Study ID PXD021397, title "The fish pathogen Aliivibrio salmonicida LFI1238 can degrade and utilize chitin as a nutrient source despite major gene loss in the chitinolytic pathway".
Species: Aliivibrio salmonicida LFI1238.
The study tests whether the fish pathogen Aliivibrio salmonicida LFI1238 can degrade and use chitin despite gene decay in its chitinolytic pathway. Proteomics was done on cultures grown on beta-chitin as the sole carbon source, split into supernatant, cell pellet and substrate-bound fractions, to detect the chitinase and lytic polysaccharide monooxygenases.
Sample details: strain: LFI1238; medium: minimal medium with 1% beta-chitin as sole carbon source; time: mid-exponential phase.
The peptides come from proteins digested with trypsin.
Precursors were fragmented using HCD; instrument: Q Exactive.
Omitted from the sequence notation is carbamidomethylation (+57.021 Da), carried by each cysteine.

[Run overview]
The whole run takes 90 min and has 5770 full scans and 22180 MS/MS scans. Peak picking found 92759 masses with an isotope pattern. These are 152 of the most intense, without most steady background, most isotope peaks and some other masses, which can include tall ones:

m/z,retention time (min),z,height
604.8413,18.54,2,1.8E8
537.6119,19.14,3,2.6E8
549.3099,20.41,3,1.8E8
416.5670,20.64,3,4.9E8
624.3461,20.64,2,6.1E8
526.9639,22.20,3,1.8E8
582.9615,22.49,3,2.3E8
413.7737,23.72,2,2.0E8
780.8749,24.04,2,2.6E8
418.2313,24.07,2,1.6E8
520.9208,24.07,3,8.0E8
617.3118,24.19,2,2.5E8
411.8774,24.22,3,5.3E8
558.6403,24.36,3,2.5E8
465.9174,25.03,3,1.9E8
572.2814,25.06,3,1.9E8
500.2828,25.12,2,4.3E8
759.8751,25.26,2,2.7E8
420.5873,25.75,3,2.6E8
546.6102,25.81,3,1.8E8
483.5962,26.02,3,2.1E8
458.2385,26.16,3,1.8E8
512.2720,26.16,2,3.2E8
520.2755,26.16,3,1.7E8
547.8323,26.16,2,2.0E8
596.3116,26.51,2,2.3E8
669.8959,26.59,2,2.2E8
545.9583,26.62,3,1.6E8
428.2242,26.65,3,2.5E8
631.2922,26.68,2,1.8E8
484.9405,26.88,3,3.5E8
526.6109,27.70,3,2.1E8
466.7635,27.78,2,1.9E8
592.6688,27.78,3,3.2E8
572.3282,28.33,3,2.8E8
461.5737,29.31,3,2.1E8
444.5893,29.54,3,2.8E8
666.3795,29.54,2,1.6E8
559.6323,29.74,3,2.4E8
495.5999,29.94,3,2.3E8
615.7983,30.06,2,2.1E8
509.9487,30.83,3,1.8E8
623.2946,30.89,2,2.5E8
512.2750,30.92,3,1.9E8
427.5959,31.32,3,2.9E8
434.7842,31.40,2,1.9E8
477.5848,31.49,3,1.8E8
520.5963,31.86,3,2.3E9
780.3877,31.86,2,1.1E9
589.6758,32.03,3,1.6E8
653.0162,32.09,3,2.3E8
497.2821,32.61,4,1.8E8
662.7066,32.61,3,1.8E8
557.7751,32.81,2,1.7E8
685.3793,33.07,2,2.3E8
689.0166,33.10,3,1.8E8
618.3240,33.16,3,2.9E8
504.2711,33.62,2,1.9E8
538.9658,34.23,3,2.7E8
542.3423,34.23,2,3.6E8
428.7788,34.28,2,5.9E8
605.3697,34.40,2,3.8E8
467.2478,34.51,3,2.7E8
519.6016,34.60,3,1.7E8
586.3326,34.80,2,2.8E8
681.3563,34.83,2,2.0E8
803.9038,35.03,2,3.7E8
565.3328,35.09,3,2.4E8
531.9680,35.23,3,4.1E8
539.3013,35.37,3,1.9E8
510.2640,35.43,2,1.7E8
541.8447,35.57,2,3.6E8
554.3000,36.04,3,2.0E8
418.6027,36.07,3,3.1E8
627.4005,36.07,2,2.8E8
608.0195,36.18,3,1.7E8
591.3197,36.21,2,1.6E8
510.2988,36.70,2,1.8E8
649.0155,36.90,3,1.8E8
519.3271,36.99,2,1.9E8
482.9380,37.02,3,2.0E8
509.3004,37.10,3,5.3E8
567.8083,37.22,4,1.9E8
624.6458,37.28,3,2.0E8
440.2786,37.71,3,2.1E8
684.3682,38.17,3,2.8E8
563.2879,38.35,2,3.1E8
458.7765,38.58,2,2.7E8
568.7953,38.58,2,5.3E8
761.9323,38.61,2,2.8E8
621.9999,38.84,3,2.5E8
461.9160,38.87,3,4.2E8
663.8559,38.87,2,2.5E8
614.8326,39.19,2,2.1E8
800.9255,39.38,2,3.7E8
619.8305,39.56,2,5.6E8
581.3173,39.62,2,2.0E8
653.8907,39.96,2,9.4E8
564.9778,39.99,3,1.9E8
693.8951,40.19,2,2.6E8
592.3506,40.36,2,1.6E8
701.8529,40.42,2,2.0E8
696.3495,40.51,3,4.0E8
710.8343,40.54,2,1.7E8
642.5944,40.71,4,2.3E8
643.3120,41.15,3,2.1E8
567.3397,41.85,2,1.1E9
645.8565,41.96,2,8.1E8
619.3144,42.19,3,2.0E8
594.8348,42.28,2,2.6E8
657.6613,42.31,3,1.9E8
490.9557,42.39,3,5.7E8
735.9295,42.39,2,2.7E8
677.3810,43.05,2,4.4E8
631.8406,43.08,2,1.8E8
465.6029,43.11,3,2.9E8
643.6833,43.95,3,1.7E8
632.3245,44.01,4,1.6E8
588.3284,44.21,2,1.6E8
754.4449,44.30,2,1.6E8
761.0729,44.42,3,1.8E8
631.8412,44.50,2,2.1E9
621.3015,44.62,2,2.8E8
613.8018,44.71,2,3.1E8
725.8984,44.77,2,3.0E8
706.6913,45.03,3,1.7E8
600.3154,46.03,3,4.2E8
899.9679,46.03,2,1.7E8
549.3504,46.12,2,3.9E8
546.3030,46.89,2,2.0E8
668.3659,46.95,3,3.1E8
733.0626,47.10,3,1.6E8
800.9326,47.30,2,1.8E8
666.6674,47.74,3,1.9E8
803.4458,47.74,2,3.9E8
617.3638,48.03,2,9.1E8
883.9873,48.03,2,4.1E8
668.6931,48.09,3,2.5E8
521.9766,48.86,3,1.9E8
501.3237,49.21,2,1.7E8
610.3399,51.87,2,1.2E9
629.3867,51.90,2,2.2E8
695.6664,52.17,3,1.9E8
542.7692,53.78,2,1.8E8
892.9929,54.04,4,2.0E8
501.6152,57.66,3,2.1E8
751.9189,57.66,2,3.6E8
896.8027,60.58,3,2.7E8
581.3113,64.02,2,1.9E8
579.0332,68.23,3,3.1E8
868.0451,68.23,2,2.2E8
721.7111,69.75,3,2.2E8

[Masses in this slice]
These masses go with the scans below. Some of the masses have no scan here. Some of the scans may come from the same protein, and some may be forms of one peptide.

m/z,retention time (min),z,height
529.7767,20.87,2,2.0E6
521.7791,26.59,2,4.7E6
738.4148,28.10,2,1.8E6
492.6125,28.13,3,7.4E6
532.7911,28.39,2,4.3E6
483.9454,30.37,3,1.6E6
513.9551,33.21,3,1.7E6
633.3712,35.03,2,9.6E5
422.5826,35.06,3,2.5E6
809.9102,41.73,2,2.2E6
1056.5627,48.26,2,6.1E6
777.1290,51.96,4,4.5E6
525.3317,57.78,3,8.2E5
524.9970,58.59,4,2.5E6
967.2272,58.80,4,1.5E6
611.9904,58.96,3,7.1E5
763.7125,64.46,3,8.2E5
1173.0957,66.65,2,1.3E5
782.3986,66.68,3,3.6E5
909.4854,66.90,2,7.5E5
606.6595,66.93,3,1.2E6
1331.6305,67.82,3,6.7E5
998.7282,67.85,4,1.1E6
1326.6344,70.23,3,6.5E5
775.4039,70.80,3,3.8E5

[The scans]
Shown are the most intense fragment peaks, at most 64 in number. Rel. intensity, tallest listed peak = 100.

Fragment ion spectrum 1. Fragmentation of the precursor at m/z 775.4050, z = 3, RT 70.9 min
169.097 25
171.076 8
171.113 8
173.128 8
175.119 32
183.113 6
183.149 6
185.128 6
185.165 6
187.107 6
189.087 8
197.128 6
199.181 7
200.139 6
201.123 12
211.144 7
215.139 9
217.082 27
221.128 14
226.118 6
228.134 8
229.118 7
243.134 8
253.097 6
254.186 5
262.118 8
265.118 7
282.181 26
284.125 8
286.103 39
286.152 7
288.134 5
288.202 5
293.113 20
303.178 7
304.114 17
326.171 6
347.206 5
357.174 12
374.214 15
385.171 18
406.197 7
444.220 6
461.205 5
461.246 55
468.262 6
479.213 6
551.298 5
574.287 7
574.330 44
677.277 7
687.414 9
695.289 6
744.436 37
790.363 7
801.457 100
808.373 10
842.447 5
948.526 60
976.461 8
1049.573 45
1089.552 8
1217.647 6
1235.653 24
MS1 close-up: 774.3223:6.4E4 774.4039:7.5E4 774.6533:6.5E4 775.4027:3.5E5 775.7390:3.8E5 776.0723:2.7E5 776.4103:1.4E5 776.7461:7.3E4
Interpretation: TDSVYELPAIWTFGGLISAQR (99%)
Matched peaks:
ion	m/z
y1	175.119
y2	303.178
y3	374.214
y4	461.246
y5	574.330
y6	687.414
y7	744.436
y8	801.457
y9	948.526
y10	1049.573
y11	1235.653
b2	217.082
b3	304.114
b6	695.289
b7	808.373
b9	976.461
b10	1089.552
y2-17	286.152
y4-17	444.220
y11-18	1217.647
b3-18	286.103
b4-18	385.171
b6-18	677.277
b7-18	790.363
a2	189.087
internal PA	169.097
internal GL	171.113
internal IS-28	173.128
internal IS-18	183.113
internal LP-28	183.149
internal AI	185.128
internal SV	187.107
internal IS	201.123
internal LP	211.144
internal EL-28	215.139
internal GGL	228.134
internal EL	243.134
internal FGG	262.118
internal YE-28	265.118
internal LPA	282.181
internal WT	288.134
internal YE	293.113
internal YEL	406.197
internal PAIW	468.262
internal SVYE	479.213

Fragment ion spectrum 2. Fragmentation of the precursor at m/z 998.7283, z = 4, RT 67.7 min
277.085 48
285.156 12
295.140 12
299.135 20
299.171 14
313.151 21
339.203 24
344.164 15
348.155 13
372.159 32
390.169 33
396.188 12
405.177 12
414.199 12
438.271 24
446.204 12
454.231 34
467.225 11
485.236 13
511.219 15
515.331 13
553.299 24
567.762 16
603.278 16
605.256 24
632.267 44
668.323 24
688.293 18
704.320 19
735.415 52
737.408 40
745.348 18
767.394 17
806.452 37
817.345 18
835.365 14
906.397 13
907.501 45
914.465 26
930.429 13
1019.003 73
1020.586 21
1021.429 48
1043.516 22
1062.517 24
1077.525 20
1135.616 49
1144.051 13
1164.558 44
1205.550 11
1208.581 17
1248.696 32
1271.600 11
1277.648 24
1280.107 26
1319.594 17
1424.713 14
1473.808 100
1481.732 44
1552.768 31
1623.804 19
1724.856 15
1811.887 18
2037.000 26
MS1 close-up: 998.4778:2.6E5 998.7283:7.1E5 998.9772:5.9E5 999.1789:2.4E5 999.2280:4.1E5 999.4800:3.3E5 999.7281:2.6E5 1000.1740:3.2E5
Interpretation: EM(+15.99)LPSNFADLANIGSGAYSPGASTAAGFLSYFVDDYKK at M+1 (98%)
Matched peaks:
ion	m/z
y3	438.271
y4	553.299
y5	668.323
y6	767.394
y7	914.465
y8	1077.525
y9	1164.558
y10	1277.648
y11	1424.713
y12	1481.732
y13	1552.768
y14	1623.804
y15	1724.856
y16	1811.887
y19	2037.000
y19^2	1019.003
y20^2	1062.517
y21^2	1144.051
y25^2	1280.107
b2	277.085
b3	390.169
b6	688.293
b7	835.365
b8	906.397
b9	1021.429
b11	1205.550
b12	1319.594
y25-17^2	1271.600
b3-18	372.159
internal NIG	285.156
internal PSN	299.135
internal LAN	299.171
internal SPGA	313.151
internal YSP	348.155
internal YSPG	405.177
internal DLAN	414.199
internal PSNF	446.204
internal PGASTA	485.236
internal PSNFAD	632.267

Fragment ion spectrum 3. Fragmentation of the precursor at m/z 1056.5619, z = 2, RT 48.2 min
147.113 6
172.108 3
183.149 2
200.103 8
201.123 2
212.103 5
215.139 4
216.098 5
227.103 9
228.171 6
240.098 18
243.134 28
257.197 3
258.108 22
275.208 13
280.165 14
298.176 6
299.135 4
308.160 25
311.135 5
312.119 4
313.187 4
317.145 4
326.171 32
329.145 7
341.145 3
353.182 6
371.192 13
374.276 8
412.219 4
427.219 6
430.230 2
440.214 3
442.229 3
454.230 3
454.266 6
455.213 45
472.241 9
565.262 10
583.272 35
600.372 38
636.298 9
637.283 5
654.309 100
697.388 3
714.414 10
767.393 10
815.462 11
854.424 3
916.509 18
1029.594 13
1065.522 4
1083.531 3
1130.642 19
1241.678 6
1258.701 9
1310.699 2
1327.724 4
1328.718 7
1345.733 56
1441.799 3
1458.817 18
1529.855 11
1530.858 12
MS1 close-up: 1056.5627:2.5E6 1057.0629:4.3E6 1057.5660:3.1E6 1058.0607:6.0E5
Interpretation: unidentified

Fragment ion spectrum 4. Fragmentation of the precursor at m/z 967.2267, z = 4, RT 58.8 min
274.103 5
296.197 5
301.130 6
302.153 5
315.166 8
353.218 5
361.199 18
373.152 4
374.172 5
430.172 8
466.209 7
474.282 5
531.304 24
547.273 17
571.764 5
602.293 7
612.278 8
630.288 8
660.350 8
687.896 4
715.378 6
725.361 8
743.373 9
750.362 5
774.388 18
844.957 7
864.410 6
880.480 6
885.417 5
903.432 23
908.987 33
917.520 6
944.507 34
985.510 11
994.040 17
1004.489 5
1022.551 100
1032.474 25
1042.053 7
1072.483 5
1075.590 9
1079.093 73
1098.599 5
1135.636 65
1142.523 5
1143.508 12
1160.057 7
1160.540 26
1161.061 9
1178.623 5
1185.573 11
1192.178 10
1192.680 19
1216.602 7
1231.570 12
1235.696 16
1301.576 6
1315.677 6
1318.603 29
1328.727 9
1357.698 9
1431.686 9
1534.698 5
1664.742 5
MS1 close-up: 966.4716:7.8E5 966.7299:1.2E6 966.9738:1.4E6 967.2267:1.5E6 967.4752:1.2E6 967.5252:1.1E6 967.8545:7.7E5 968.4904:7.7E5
Interpretation: MAVGNDFHSLLSFDEKLSQQALISAQEENEGLWR at M+3 (90%)
Matched peaks:
ion	m/z
y2	361.199
y3	474.282
y4	531.304
y5	660.350
y6	774.388
y7	903.432
y8	1032.474
y9	1160.540
y10	1231.570
y11	1318.603
y12	1431.686
b3	302.153
b10	1072.483
b11	1185.573
b14	1534.698
b21^2	1160.057
b22^2	1216.602
y7-18	885.417
y9-18	1142.523
y9-17	1143.508
y9-18^2	571.764
y11-17	1301.576

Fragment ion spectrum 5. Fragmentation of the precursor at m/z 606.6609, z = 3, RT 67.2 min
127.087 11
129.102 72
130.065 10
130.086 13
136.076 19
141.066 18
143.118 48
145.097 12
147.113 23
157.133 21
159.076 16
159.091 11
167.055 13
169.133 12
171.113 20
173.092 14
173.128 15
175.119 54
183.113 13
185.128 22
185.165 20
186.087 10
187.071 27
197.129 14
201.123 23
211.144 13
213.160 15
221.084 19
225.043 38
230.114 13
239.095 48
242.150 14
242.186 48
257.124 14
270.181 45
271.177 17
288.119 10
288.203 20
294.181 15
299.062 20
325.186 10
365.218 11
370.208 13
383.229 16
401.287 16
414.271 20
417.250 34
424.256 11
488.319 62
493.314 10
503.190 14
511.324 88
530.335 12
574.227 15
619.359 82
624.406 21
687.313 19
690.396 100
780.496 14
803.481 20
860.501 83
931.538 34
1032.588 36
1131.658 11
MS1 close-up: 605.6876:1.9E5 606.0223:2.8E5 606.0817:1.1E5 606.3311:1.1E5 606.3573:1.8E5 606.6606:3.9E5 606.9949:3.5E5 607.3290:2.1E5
Interpretation: ADMGGAALVTAGLAMSILR (99%)
Matched peaks:
ion	m/z
y1	175.119
y2	288.203
y3	401.287
y4	488.319
y5	619.359
y6	690.396
y7	803.481
y8	860.501
y9	931.538
y10	1032.588
y11	1131.658
b2	187.071
b6	503.190
b7	574.227
b8	687.313
y2-17	271.177
a2	159.076
internal GGA	186.087
internal TAG	230.114
internal AGL	242.150
internal GGAA	257.124

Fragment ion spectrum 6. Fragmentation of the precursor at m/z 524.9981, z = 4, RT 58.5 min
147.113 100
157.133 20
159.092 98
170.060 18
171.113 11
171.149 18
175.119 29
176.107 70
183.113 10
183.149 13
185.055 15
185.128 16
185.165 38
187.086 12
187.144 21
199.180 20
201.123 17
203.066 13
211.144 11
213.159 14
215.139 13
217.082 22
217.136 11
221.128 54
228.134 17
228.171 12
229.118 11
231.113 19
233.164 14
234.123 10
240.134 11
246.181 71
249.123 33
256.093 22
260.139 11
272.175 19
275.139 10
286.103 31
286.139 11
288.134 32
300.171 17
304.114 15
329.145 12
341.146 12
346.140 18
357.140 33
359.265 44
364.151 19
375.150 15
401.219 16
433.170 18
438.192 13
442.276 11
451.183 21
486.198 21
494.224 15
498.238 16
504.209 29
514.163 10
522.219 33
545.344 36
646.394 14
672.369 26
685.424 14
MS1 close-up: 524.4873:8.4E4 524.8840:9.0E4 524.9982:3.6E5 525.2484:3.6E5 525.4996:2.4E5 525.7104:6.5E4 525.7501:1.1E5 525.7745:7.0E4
Interpretation: unidentified

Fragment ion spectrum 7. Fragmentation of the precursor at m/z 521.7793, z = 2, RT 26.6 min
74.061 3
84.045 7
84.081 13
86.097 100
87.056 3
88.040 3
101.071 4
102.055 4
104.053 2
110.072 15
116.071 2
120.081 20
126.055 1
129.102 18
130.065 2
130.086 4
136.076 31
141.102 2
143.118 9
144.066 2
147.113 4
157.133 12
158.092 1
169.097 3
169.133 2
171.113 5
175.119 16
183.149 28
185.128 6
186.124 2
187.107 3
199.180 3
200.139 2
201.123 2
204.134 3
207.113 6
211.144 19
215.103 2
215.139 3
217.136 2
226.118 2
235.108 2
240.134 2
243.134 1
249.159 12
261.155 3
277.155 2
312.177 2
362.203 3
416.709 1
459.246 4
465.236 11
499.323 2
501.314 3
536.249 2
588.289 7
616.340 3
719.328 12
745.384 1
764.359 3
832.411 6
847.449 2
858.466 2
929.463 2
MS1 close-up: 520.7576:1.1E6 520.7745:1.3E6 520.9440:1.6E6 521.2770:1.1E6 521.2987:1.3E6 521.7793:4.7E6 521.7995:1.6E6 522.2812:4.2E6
Interpretation: LPLMEFHR (99%)
Matched peaks:
ion	m/z
y1	175.119
y2	312.177
y3	459.246
y4	588.289
y5	719.328
y6	832.411
y6^2	416.709
y7	929.463
y7^2	465.236
b2	211.144
y1-17	158.092
a2	183.149
imm. E-18	84.045
imm. L/I	86.097
imm. E	102.055
imm. M	104.053
imm. H	110.072
imm. F	120.081
Likely co-fragmented peptide: AILEDGGVIR, charge 2, m/z 521.80; its peaks: b2 185.128, y5 501.314, y6 616.340, y7 745.384, y8 858.466

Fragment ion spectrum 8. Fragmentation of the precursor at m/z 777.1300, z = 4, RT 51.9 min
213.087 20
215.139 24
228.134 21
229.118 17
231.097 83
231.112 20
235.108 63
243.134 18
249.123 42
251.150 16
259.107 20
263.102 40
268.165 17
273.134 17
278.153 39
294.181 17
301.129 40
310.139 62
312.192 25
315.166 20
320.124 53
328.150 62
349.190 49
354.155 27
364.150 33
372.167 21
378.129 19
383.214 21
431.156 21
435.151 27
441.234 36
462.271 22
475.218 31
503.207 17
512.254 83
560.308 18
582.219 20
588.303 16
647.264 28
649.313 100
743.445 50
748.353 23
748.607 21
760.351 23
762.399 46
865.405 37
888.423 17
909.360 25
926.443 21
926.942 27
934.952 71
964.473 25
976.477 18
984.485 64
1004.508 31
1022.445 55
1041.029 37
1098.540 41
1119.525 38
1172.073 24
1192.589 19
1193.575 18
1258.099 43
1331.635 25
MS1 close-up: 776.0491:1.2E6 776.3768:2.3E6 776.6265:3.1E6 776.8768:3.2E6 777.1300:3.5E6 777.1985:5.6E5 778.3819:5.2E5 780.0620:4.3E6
Interpretation: not identified

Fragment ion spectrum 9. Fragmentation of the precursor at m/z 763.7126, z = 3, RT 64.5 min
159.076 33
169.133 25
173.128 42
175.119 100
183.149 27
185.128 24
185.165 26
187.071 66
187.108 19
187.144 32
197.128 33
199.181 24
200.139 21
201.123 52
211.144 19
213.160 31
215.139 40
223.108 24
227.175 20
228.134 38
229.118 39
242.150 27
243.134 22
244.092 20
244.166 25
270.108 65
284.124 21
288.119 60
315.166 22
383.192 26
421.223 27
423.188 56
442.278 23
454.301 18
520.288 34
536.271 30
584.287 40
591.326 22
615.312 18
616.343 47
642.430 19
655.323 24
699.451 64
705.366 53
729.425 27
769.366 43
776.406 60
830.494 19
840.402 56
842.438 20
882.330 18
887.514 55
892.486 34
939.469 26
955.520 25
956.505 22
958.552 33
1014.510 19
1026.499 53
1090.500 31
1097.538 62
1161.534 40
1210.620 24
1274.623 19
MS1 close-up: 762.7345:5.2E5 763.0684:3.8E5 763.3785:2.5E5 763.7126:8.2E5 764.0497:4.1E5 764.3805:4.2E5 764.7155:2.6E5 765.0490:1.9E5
Interpretation: GETLADSVQIIASYANAYVM(+15.99)R at M+1 (99%)
Matched peaks:
ion	m/z
y1	175.119
y3	421.223
y4	584.287
y5	655.323
y6	769.366
y7	840.402
y9	1090.500
y10	1161.534
y11	1274.623
b2	187.071
b3	288.119
b10	1014.510
y4-64	520.288
y5-64	591.326
y6-64	705.366
y7-64	776.406
y8-64	939.469
y9-64	1026.499
y10-64	1097.538
y11-64	1210.620
y15-18^2	842.438
b3-18	270.108
b4-18	383.192
a2	159.076
internal SVQ	315.166
internal VQII	454.301

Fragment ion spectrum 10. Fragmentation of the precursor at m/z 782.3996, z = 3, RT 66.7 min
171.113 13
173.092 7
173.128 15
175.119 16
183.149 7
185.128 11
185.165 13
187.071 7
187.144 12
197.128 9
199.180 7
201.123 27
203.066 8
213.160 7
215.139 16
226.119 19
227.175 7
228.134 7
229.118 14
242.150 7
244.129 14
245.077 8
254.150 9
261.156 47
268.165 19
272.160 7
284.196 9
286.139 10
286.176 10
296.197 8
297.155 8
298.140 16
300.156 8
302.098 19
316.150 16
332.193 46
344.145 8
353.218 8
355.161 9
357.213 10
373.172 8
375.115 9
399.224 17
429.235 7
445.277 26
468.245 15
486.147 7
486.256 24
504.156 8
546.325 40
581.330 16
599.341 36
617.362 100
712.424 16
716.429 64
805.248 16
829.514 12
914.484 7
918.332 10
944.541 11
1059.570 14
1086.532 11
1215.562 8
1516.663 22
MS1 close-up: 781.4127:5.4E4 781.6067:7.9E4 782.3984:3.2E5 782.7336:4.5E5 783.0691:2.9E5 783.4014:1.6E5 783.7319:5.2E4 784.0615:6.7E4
Interpretation: LGIDSLLSDGDEADDLVATLANK (99%)
Matched peaks:
ion	m/z
y2	261.156
y3	332.193
y4	445.277
y5	546.325
y6	617.362
y7	716.429
y8	829.514
y9	944.541
y10	1059.570
b2	171.113
b3	284.196
b4	399.224
b5	486.256
b6	599.341
b7	712.424
b9	914.484
b11	1086.532
b15	1516.663
y2-17	244.129
b5-18	468.245
b6-18	581.330
internal AT	173.092
internal SL-28	173.128
internal LA	185.128
internal LV-28	185.165
internal AD	187.071
internal TL-28	187.144
internal TL-18	197.128
internal LL-28	199.180
internal SL	201.123
internal DS	203.066
internal LV	213.160
internal TL	215.139
internal LL	227.175
internal ID	229.118
internal DE	245.077
internal VAT-18	254.150
internal ATL-18	268.165
internal VAT	272.160
internal GID	286.139
internal ATL	286.176
internal IDS-18	298.140
internal GDE	302.098
internal IDS	316.150
internal DDL	344.145
internal ATLA	357.213
internal GIDS	373.172
internal SDGD	375.115
internal IDSL	429.235

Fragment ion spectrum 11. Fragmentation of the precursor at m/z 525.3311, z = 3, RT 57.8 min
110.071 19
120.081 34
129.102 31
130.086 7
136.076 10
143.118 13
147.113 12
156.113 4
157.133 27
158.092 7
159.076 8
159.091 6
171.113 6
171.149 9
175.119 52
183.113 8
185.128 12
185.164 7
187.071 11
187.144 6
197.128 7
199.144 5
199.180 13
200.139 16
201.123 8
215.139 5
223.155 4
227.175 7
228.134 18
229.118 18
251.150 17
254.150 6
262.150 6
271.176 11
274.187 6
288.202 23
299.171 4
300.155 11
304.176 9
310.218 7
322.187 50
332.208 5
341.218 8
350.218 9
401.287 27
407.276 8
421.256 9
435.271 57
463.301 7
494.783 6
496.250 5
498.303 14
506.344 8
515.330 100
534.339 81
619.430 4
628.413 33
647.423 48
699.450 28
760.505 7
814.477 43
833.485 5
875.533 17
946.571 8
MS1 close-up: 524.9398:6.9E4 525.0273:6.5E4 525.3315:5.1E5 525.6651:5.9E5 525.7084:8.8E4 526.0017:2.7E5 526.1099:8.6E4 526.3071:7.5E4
Interpretation: AIHLVIIDALNLIR (99%)
Matched peaks:
ion	m/z
y1	175.119
y2	288.202
y3	401.287
y4	515.330
y5	628.413
y6	699.450
y7	814.477
b2	185.128
b3	322.187
b4	435.271
b5	534.339
b6	647.423
b7	760.505
b8	875.533
b9	946.571
y1-17	158.092
y2-17	271.176
y4-17	498.303
b3-18	304.176
a2	157.133
a4	407.276
a5	506.344
a6	619.430
internal DA-28	159.076
internal DA	187.071
internal II-28	199.180
internal LN-28	200.139
internal ID-28	201.123
internal IH-28	223.155
internal II	227.175
internal LN	228.134
internal ID	229.118
internal IH	251.150
internal ALN	299.171
internal IDA	300.155
internal LNL	341.218
internal HLV	350.218
internal IHLV	463.301
imm. H	110.071

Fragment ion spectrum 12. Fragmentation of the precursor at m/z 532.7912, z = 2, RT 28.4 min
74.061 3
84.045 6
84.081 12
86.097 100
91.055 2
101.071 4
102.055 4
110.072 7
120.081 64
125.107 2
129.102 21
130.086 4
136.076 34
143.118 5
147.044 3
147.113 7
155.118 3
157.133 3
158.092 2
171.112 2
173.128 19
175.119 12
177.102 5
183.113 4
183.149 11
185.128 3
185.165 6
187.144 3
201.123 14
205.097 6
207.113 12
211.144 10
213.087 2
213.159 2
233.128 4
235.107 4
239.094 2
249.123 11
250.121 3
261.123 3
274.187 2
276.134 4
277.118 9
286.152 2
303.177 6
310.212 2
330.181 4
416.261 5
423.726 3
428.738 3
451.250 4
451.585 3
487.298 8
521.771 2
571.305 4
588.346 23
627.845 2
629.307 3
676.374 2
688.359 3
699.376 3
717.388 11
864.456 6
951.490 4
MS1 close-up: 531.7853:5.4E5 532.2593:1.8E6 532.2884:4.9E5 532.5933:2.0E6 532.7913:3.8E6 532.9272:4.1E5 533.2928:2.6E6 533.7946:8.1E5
Interpretation: LSFETAIQR (99%)
Matched peaks:
ion	m/z
y1	175.119
y2	303.177
y3	416.261
y4	487.298
y5	588.346
y6	717.388
y7	864.456
y8	951.490
b2	201.123
y1-17	158.092
y2-17	286.152
y6-18	699.376
y7-18^2	423.726
b2-18	183.113
b3-18	330.181
a2	173.128
internal AI-28	157.133
internal AI	185.128
internal SF-28	207.113
internal SF	235.107
internal FE-28	249.123
internal FE	277.118
imm. T	74.061
imm. E-18	84.045
imm. L/I	86.097
imm. Q	101.071
imm. E	102.055
imm. F	120.081

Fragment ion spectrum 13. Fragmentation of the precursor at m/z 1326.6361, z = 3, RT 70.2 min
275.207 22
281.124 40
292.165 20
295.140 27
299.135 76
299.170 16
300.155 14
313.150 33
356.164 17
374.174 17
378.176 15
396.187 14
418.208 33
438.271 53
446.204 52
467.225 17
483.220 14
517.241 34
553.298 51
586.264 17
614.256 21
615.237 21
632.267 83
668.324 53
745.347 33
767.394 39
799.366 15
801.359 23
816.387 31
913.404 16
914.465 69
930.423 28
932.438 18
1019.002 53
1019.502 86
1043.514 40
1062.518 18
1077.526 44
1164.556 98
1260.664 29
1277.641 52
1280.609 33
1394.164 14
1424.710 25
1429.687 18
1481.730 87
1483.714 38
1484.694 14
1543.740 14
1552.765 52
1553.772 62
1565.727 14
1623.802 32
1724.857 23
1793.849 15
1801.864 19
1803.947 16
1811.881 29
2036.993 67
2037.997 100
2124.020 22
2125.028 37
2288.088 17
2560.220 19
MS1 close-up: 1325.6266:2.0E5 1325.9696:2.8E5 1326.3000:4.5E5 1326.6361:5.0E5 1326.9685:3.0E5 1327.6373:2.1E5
Interpretation: EMLPSNFADLAN(+0.98)IGSGAYSPGASTAAGFLSYFVDDYKK at M+2 (85%) / other (15%)
Matched peaks:
ion	m/z
y2	275.207
y3	438.271
y4	553.298
y5	668.324
y6	767.394
y7	914.465
y8	1077.526
y9	1164.556
y10	1277.641
y11	1424.710
y12	1481.730
y13	1552.765
y14	1623.802
y15	1724.857
y16	1811.881
y19	2036.993
y19^2	1019.002
y20	2124.020
y20^2	1062.518
y27^2	1394.164
y28^2	1429.687
y30^2	1543.740
y35^2	1801.864
b3	374.174
b3-18	356.164
b7-18	801.359
internal PSN-18	281.124
internal YK	292.165
internal PSN	299.135
internal ADL	300.155
internal SPGA	313.150
internal PSNF	446.204
internal PSNFA	517.241
internal PSNFAD	632.267
y19^2 iso1	1019.502
y13 iso1	1553.772
y19 iso1	2037.997
y20 iso1	2125.028

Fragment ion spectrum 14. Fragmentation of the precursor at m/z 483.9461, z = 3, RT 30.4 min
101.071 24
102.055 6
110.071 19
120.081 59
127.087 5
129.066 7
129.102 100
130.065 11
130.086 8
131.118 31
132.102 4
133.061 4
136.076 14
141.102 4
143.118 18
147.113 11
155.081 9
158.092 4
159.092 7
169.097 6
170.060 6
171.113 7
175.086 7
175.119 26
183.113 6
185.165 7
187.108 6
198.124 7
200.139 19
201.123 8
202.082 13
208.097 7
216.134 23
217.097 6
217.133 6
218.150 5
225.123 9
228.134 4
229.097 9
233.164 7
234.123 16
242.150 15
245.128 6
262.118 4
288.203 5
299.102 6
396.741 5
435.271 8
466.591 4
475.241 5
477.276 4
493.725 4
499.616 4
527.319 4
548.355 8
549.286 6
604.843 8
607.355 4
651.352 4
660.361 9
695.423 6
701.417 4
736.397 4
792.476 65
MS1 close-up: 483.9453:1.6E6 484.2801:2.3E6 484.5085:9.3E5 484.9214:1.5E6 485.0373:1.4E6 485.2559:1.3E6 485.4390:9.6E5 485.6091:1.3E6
Interpretation: LQSNSKPFLFLR (99%)
Matched peaks:
ion	m/z
y1	175.119
y2	288.203
y3	435.271
y4	548.355
y5	695.423
y6	792.476
y6^2	396.741
y10^2	604.843
b2	242.150
y1-17	158.092
y11-17^2	660.361
b2-17	225.123
imm. Q	101.071
imm. F	120.081

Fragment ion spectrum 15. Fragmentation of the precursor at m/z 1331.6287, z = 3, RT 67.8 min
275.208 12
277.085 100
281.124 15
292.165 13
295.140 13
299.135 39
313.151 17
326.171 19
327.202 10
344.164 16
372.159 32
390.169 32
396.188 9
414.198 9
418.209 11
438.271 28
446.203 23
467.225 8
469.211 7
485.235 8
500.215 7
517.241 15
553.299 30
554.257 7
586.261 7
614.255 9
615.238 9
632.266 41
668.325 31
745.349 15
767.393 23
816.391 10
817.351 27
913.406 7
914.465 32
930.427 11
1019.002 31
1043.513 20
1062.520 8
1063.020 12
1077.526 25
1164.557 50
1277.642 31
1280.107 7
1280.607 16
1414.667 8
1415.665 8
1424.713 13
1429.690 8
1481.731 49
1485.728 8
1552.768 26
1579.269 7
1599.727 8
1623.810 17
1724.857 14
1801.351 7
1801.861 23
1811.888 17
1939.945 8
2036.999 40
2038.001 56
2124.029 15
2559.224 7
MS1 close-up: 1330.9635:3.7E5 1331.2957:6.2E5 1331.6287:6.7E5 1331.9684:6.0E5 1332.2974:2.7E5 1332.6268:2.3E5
Interpretation: EM(+15.99)LPSNFADLANIGSGAYSPGASTAAGFLSYFVDDYKK at M+2 (70%) / EM(+15.99)LPSNFADLAN(+0.98)IGSGAYSPGASTAAGFLSYFVDDYKK at M+1 (25%)
Either deamidation, or the instrument picked a heavier isotope.
Matched peaks, assuming the first:
ion	m/z
y2	275.208
y3	438.271
y4	553.299
y5	668.325
y6	767.393
y7	914.465
y8	1077.526
y9	1164.557
y10	1277.642
y11	1424.713
y12	1481.731
y13	1552.768
y14	1623.810
y15	1724.857
y16	1811.888
y18	1939.945
y19	2036.999
y19^2	1019.002
y20	2124.029
y20^2	1062.520
y25	2559.224
y25^2	1280.107
y29^2	1485.728
y35^2	1801.351
b2	277.085
b3	390.169
b3-64	326.171
b3-18	372.159
b4-18	469.211
b7-18	817.351
b13-18	1414.667
internal PSN-18	281.124
internal YK	292.165
internal PSN	299.135
internal SPGA	313.151
internal DLAN	414.198
internal PSNF	446.203
internal PGASTA	485.235
internal PSNFA	517.241
internal PSNFAD	632.266
y20^2 iso1	1063.020
y25^2 iso1	1280.607
b13-18 iso1	1415.665
y35^2 iso1	1801.861
y19 iso1	2038.001

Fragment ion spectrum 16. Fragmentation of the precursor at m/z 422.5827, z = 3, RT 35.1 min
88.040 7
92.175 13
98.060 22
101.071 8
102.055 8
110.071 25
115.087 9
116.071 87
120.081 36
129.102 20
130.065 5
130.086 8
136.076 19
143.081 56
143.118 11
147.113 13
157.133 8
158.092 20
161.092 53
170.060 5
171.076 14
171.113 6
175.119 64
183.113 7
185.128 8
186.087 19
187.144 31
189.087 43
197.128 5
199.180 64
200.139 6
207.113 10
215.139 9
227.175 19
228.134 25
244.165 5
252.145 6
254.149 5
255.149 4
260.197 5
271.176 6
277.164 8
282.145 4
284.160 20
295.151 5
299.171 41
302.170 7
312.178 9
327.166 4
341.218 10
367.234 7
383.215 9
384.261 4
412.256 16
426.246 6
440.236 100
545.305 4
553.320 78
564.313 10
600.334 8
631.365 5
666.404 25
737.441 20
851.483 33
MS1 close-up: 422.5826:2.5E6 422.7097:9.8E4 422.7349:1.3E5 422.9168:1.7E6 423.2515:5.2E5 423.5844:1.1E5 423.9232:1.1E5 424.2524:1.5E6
Interpretation: STLINALLGAHR (99%)
Matched peaks:
ion	m/z
y1	175.119
y2	312.178
y3	383.215
y4	440.236
y5	553.320
y5^2	277.164
y6	666.404
y7	737.441
y8	851.483
y8^2	426.246
b2	189.087
b3	302.170
b6	600.334
y1-17	158.092
y2-17	295.151
b2-18	171.076
b3-18	284.160
a2	161.092
internal LG-28	143.118
internal AL-28	157.133
internal LG	171.113
internal AL	185.128
internal NA	186.087
internal TL-28	187.144
internal TL-18	197.128
internal LI-28	199.180
internal IN-28	200.139
internal TL	215.139
internal LI	227.175
internal IN	228.134
internal INA	299.171
internal LIN	341.218
internal LINA	412.256
imm. H	110.071

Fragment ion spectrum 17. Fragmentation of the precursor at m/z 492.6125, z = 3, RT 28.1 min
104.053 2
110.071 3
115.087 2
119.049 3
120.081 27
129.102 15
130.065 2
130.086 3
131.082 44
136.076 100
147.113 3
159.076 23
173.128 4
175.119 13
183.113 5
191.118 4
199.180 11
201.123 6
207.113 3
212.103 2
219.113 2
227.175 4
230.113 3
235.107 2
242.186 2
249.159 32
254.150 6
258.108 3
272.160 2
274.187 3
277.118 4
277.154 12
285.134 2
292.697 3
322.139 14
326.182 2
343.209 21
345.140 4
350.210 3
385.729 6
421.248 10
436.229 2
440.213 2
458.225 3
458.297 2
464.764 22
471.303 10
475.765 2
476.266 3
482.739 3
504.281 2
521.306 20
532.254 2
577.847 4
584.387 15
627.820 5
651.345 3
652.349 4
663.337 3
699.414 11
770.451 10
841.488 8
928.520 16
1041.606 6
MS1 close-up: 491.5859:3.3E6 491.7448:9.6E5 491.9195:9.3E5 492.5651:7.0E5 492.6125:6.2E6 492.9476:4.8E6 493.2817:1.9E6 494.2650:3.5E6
Interpretation: SAYILSAADLKPAR (99%)
Matched peaks:
ion	m/z
y1	175.119
y3	343.209
y4	471.303
y5	584.387
y5^2	292.697
y6	699.414
y6^2	350.210
y7	770.451
y7^2	385.729
y8	841.488
y8^2	421.248
y9	928.520
y9^2	464.764
y10	1041.606
y10^2	521.306
y11^2	577.847
b2	159.076
b3	322.139
y3-17	326.182
a2	131.082
internal LS-28	173.128
internal LS-18	183.113
internal IL-28	199.180
internal LS	201.123
internal AY-28	207.113
internal SAA-18	212.103
internal IL	227.175
internal SAA	230.113
internal AY	235.107
internal LK	242.186
internal YI-28	249.159
internal LSA-18	254.150
internal AAD	258.108
internal LSA	272.160
internal YI	277.154
internal SAAD	345.140
imm. Y	136.076

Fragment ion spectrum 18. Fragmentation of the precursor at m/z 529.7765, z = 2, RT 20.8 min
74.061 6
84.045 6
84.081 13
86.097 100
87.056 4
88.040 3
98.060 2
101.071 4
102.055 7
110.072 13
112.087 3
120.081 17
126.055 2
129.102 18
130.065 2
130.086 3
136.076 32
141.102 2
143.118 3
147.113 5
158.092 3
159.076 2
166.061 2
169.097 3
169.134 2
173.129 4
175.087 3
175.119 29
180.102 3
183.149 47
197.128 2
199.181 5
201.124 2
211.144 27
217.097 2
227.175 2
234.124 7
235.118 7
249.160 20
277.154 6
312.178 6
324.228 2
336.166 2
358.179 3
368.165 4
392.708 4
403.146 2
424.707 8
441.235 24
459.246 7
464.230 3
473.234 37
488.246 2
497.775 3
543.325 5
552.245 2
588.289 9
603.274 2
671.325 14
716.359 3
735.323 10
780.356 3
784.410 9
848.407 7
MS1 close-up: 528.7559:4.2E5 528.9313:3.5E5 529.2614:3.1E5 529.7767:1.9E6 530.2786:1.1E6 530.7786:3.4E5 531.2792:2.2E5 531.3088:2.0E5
Compared with scan 7, the neutral mass is about 15.99 Da heavier. Recurring here: that scan's b2, y1, y2, y3 and y4. Shifted by that mass, divided by the ion's charge: scan 7's y5 to 735.323, y6 to 848.407, y6^2 to 424.707, y7^2 to 473.234.
Interpretation: LPLM(+15.99)EFHR (99%)
Matched peaks:
ion	m/z
y1	175.119
y2	312.178
y3	459.246
y4	588.289
y5	735.323
y5^2	368.165
y6	848.407
y6^2	424.707
y7^2	473.234
b2	211.144
b3	324.228
y1-17	158.092
y3-18	441.235
y5-64	671.325
y5-64^2	336.166
y6-64	784.410
y6-64^2	392.708
y7-18^2	464.230
a2	183.149
precursor-64^2	497.775
internal PLM(+15.99)	358.179
imm. E-18	84.045
imm. L/I	86.097
imm. E	102.055
imm. H	110.072
imm. R-17	112.087
imm. F	120.081

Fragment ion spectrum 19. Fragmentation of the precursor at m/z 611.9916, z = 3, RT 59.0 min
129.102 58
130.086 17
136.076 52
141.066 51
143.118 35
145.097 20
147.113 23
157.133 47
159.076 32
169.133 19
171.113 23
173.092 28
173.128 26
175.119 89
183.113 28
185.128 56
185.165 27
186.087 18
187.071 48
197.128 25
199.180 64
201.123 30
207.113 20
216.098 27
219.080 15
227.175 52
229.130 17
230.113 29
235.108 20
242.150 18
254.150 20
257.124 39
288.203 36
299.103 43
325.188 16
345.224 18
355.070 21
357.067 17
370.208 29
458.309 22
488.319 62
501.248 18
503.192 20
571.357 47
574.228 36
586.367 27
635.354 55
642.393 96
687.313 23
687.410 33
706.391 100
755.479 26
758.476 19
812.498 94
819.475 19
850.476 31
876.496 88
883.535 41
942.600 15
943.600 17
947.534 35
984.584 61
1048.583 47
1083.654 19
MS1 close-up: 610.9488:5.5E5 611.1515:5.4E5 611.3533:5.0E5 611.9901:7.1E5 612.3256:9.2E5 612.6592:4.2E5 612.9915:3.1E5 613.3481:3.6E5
Compared with scan 5, this peptide measures about 15.99 Da heavier. The peaks in common include that scan's b2, b6, b7, b8, y1, y2 and y4. Shifted by that mass: scan 5's y5 to 635.354, y6 to 706.391, y7 to 819.475, y8 to 876.496, y9 to 947.534.
Interpretation: ADMGGAALVTAGLAM(+15.99)SILR (99%)
Matched peaks:
ion	m/z
y1	175.119
y2	288.203
y4	488.319
y5	635.354
y6	706.391
y7	819.475
y8	876.496
y9	947.534
y10	1048.583
b2	187.071
b6	503.192
b7	574.228
b8	687.313
y5-64	571.357
y6-64	642.393
y7-64	755.479
y8-64	812.498
y9-64	883.535
y10-64	984.584
y11-64	1083.654
a2	159.076
internal GGA	186.087
internal TAG	230.113
internal AGL	242.150
internal GGAA	257.124

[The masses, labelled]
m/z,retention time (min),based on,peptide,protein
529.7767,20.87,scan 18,LPLM(+15.99)EFHR,pepB
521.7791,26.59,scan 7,LPLMEFHR,pepB
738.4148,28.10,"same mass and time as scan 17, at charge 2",SAYILSAADLKPAR,pyrB
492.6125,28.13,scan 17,SAYILSAADLKPAR,pyrB
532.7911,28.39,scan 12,LSFETAIQR,pyrB
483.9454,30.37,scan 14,LQSNSKPFLFLR,Ferrichrome-binding periplasmic protein (B6EQD3)
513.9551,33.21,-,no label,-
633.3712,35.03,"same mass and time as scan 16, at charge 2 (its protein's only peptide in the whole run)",STLINALLGAHR,ABC transporter ATP-binding protein (B6ESL1) (rests on one peptide)
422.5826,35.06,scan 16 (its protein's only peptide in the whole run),STLINALLGAHR,ABC transporter ATP-binding protein (B6ESL1) (rests on one peptide)
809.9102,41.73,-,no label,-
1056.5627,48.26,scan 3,no label,-
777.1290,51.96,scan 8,no label,-
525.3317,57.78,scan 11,AIHLVIIDALNLIR,xni
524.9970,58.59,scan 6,no label,-
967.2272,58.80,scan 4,MAVGNDFHSLLSFDEKLSQQALISAQEENEGLWR at M+3,pepB
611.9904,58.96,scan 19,ADMGGAALVTAGLAM(+15.99)SILR,pepB
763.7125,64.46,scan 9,GETLADSVQIIASYANAYVM(+15.99)R at M+1,pyrB
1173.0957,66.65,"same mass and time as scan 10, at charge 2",LGIDSLLSDGDEADDLVATLANK,xni
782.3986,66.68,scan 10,LGIDSLLSDGDEADDLVATLANK,xni
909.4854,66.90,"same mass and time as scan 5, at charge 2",ADMGGAALVTAGLAMSILR,pepB
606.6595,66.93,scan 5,ADMGGAALVTAGLAMSILR,pepB
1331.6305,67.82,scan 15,EM(+15.99)LPSNFADLANIGSGAYSPGASTAAGFLSYFVDDYKK at M+2 (uncertain),pepB
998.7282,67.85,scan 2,EM(+15.99)LPSNFADLANIGSGAYSPGASTAAGFLSYFVDDYKK at M+1,pepB
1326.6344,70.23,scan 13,EMLPSNFADLAN(+0.98)IGSGAYSPGASTAAGFLSYFVDDYKK at M+2,pepB
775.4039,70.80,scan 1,TDSVYELPAIWTFGGLISAQR,Ferrichrome-binding periplasmic protein (B6EQD3)

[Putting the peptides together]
- Scans 1 and 14: 2 peptides of Ferrichrome-binding periplasmic protein (VSAL_II0151, B6EQD3). These scans cover residues 172-183 and 265-285 of its 296 residues.
- Scans 2, 4, 5, 7, 13, 15, 18 and 19: 4 peptides of Peptidase B (Aminopeptidase B) (pepB, B6EGY2). These scans cover residues 218-236 and 312-391 of its 428 residues.
- Scans 9, 12 and 17: 3 peptides of Aspartate carbamoyltransferase catalytic subunit (pyrB, B6EMS5). These scans cover residues 58-66, 86-106 and 246-259 of its 309 residues.
- Scans 10 and 11: 2 peptides of Flap endonuclease Xni (xni, B6EGG3). These scans cover residues 2-15 and 96-118 of its 257 residues.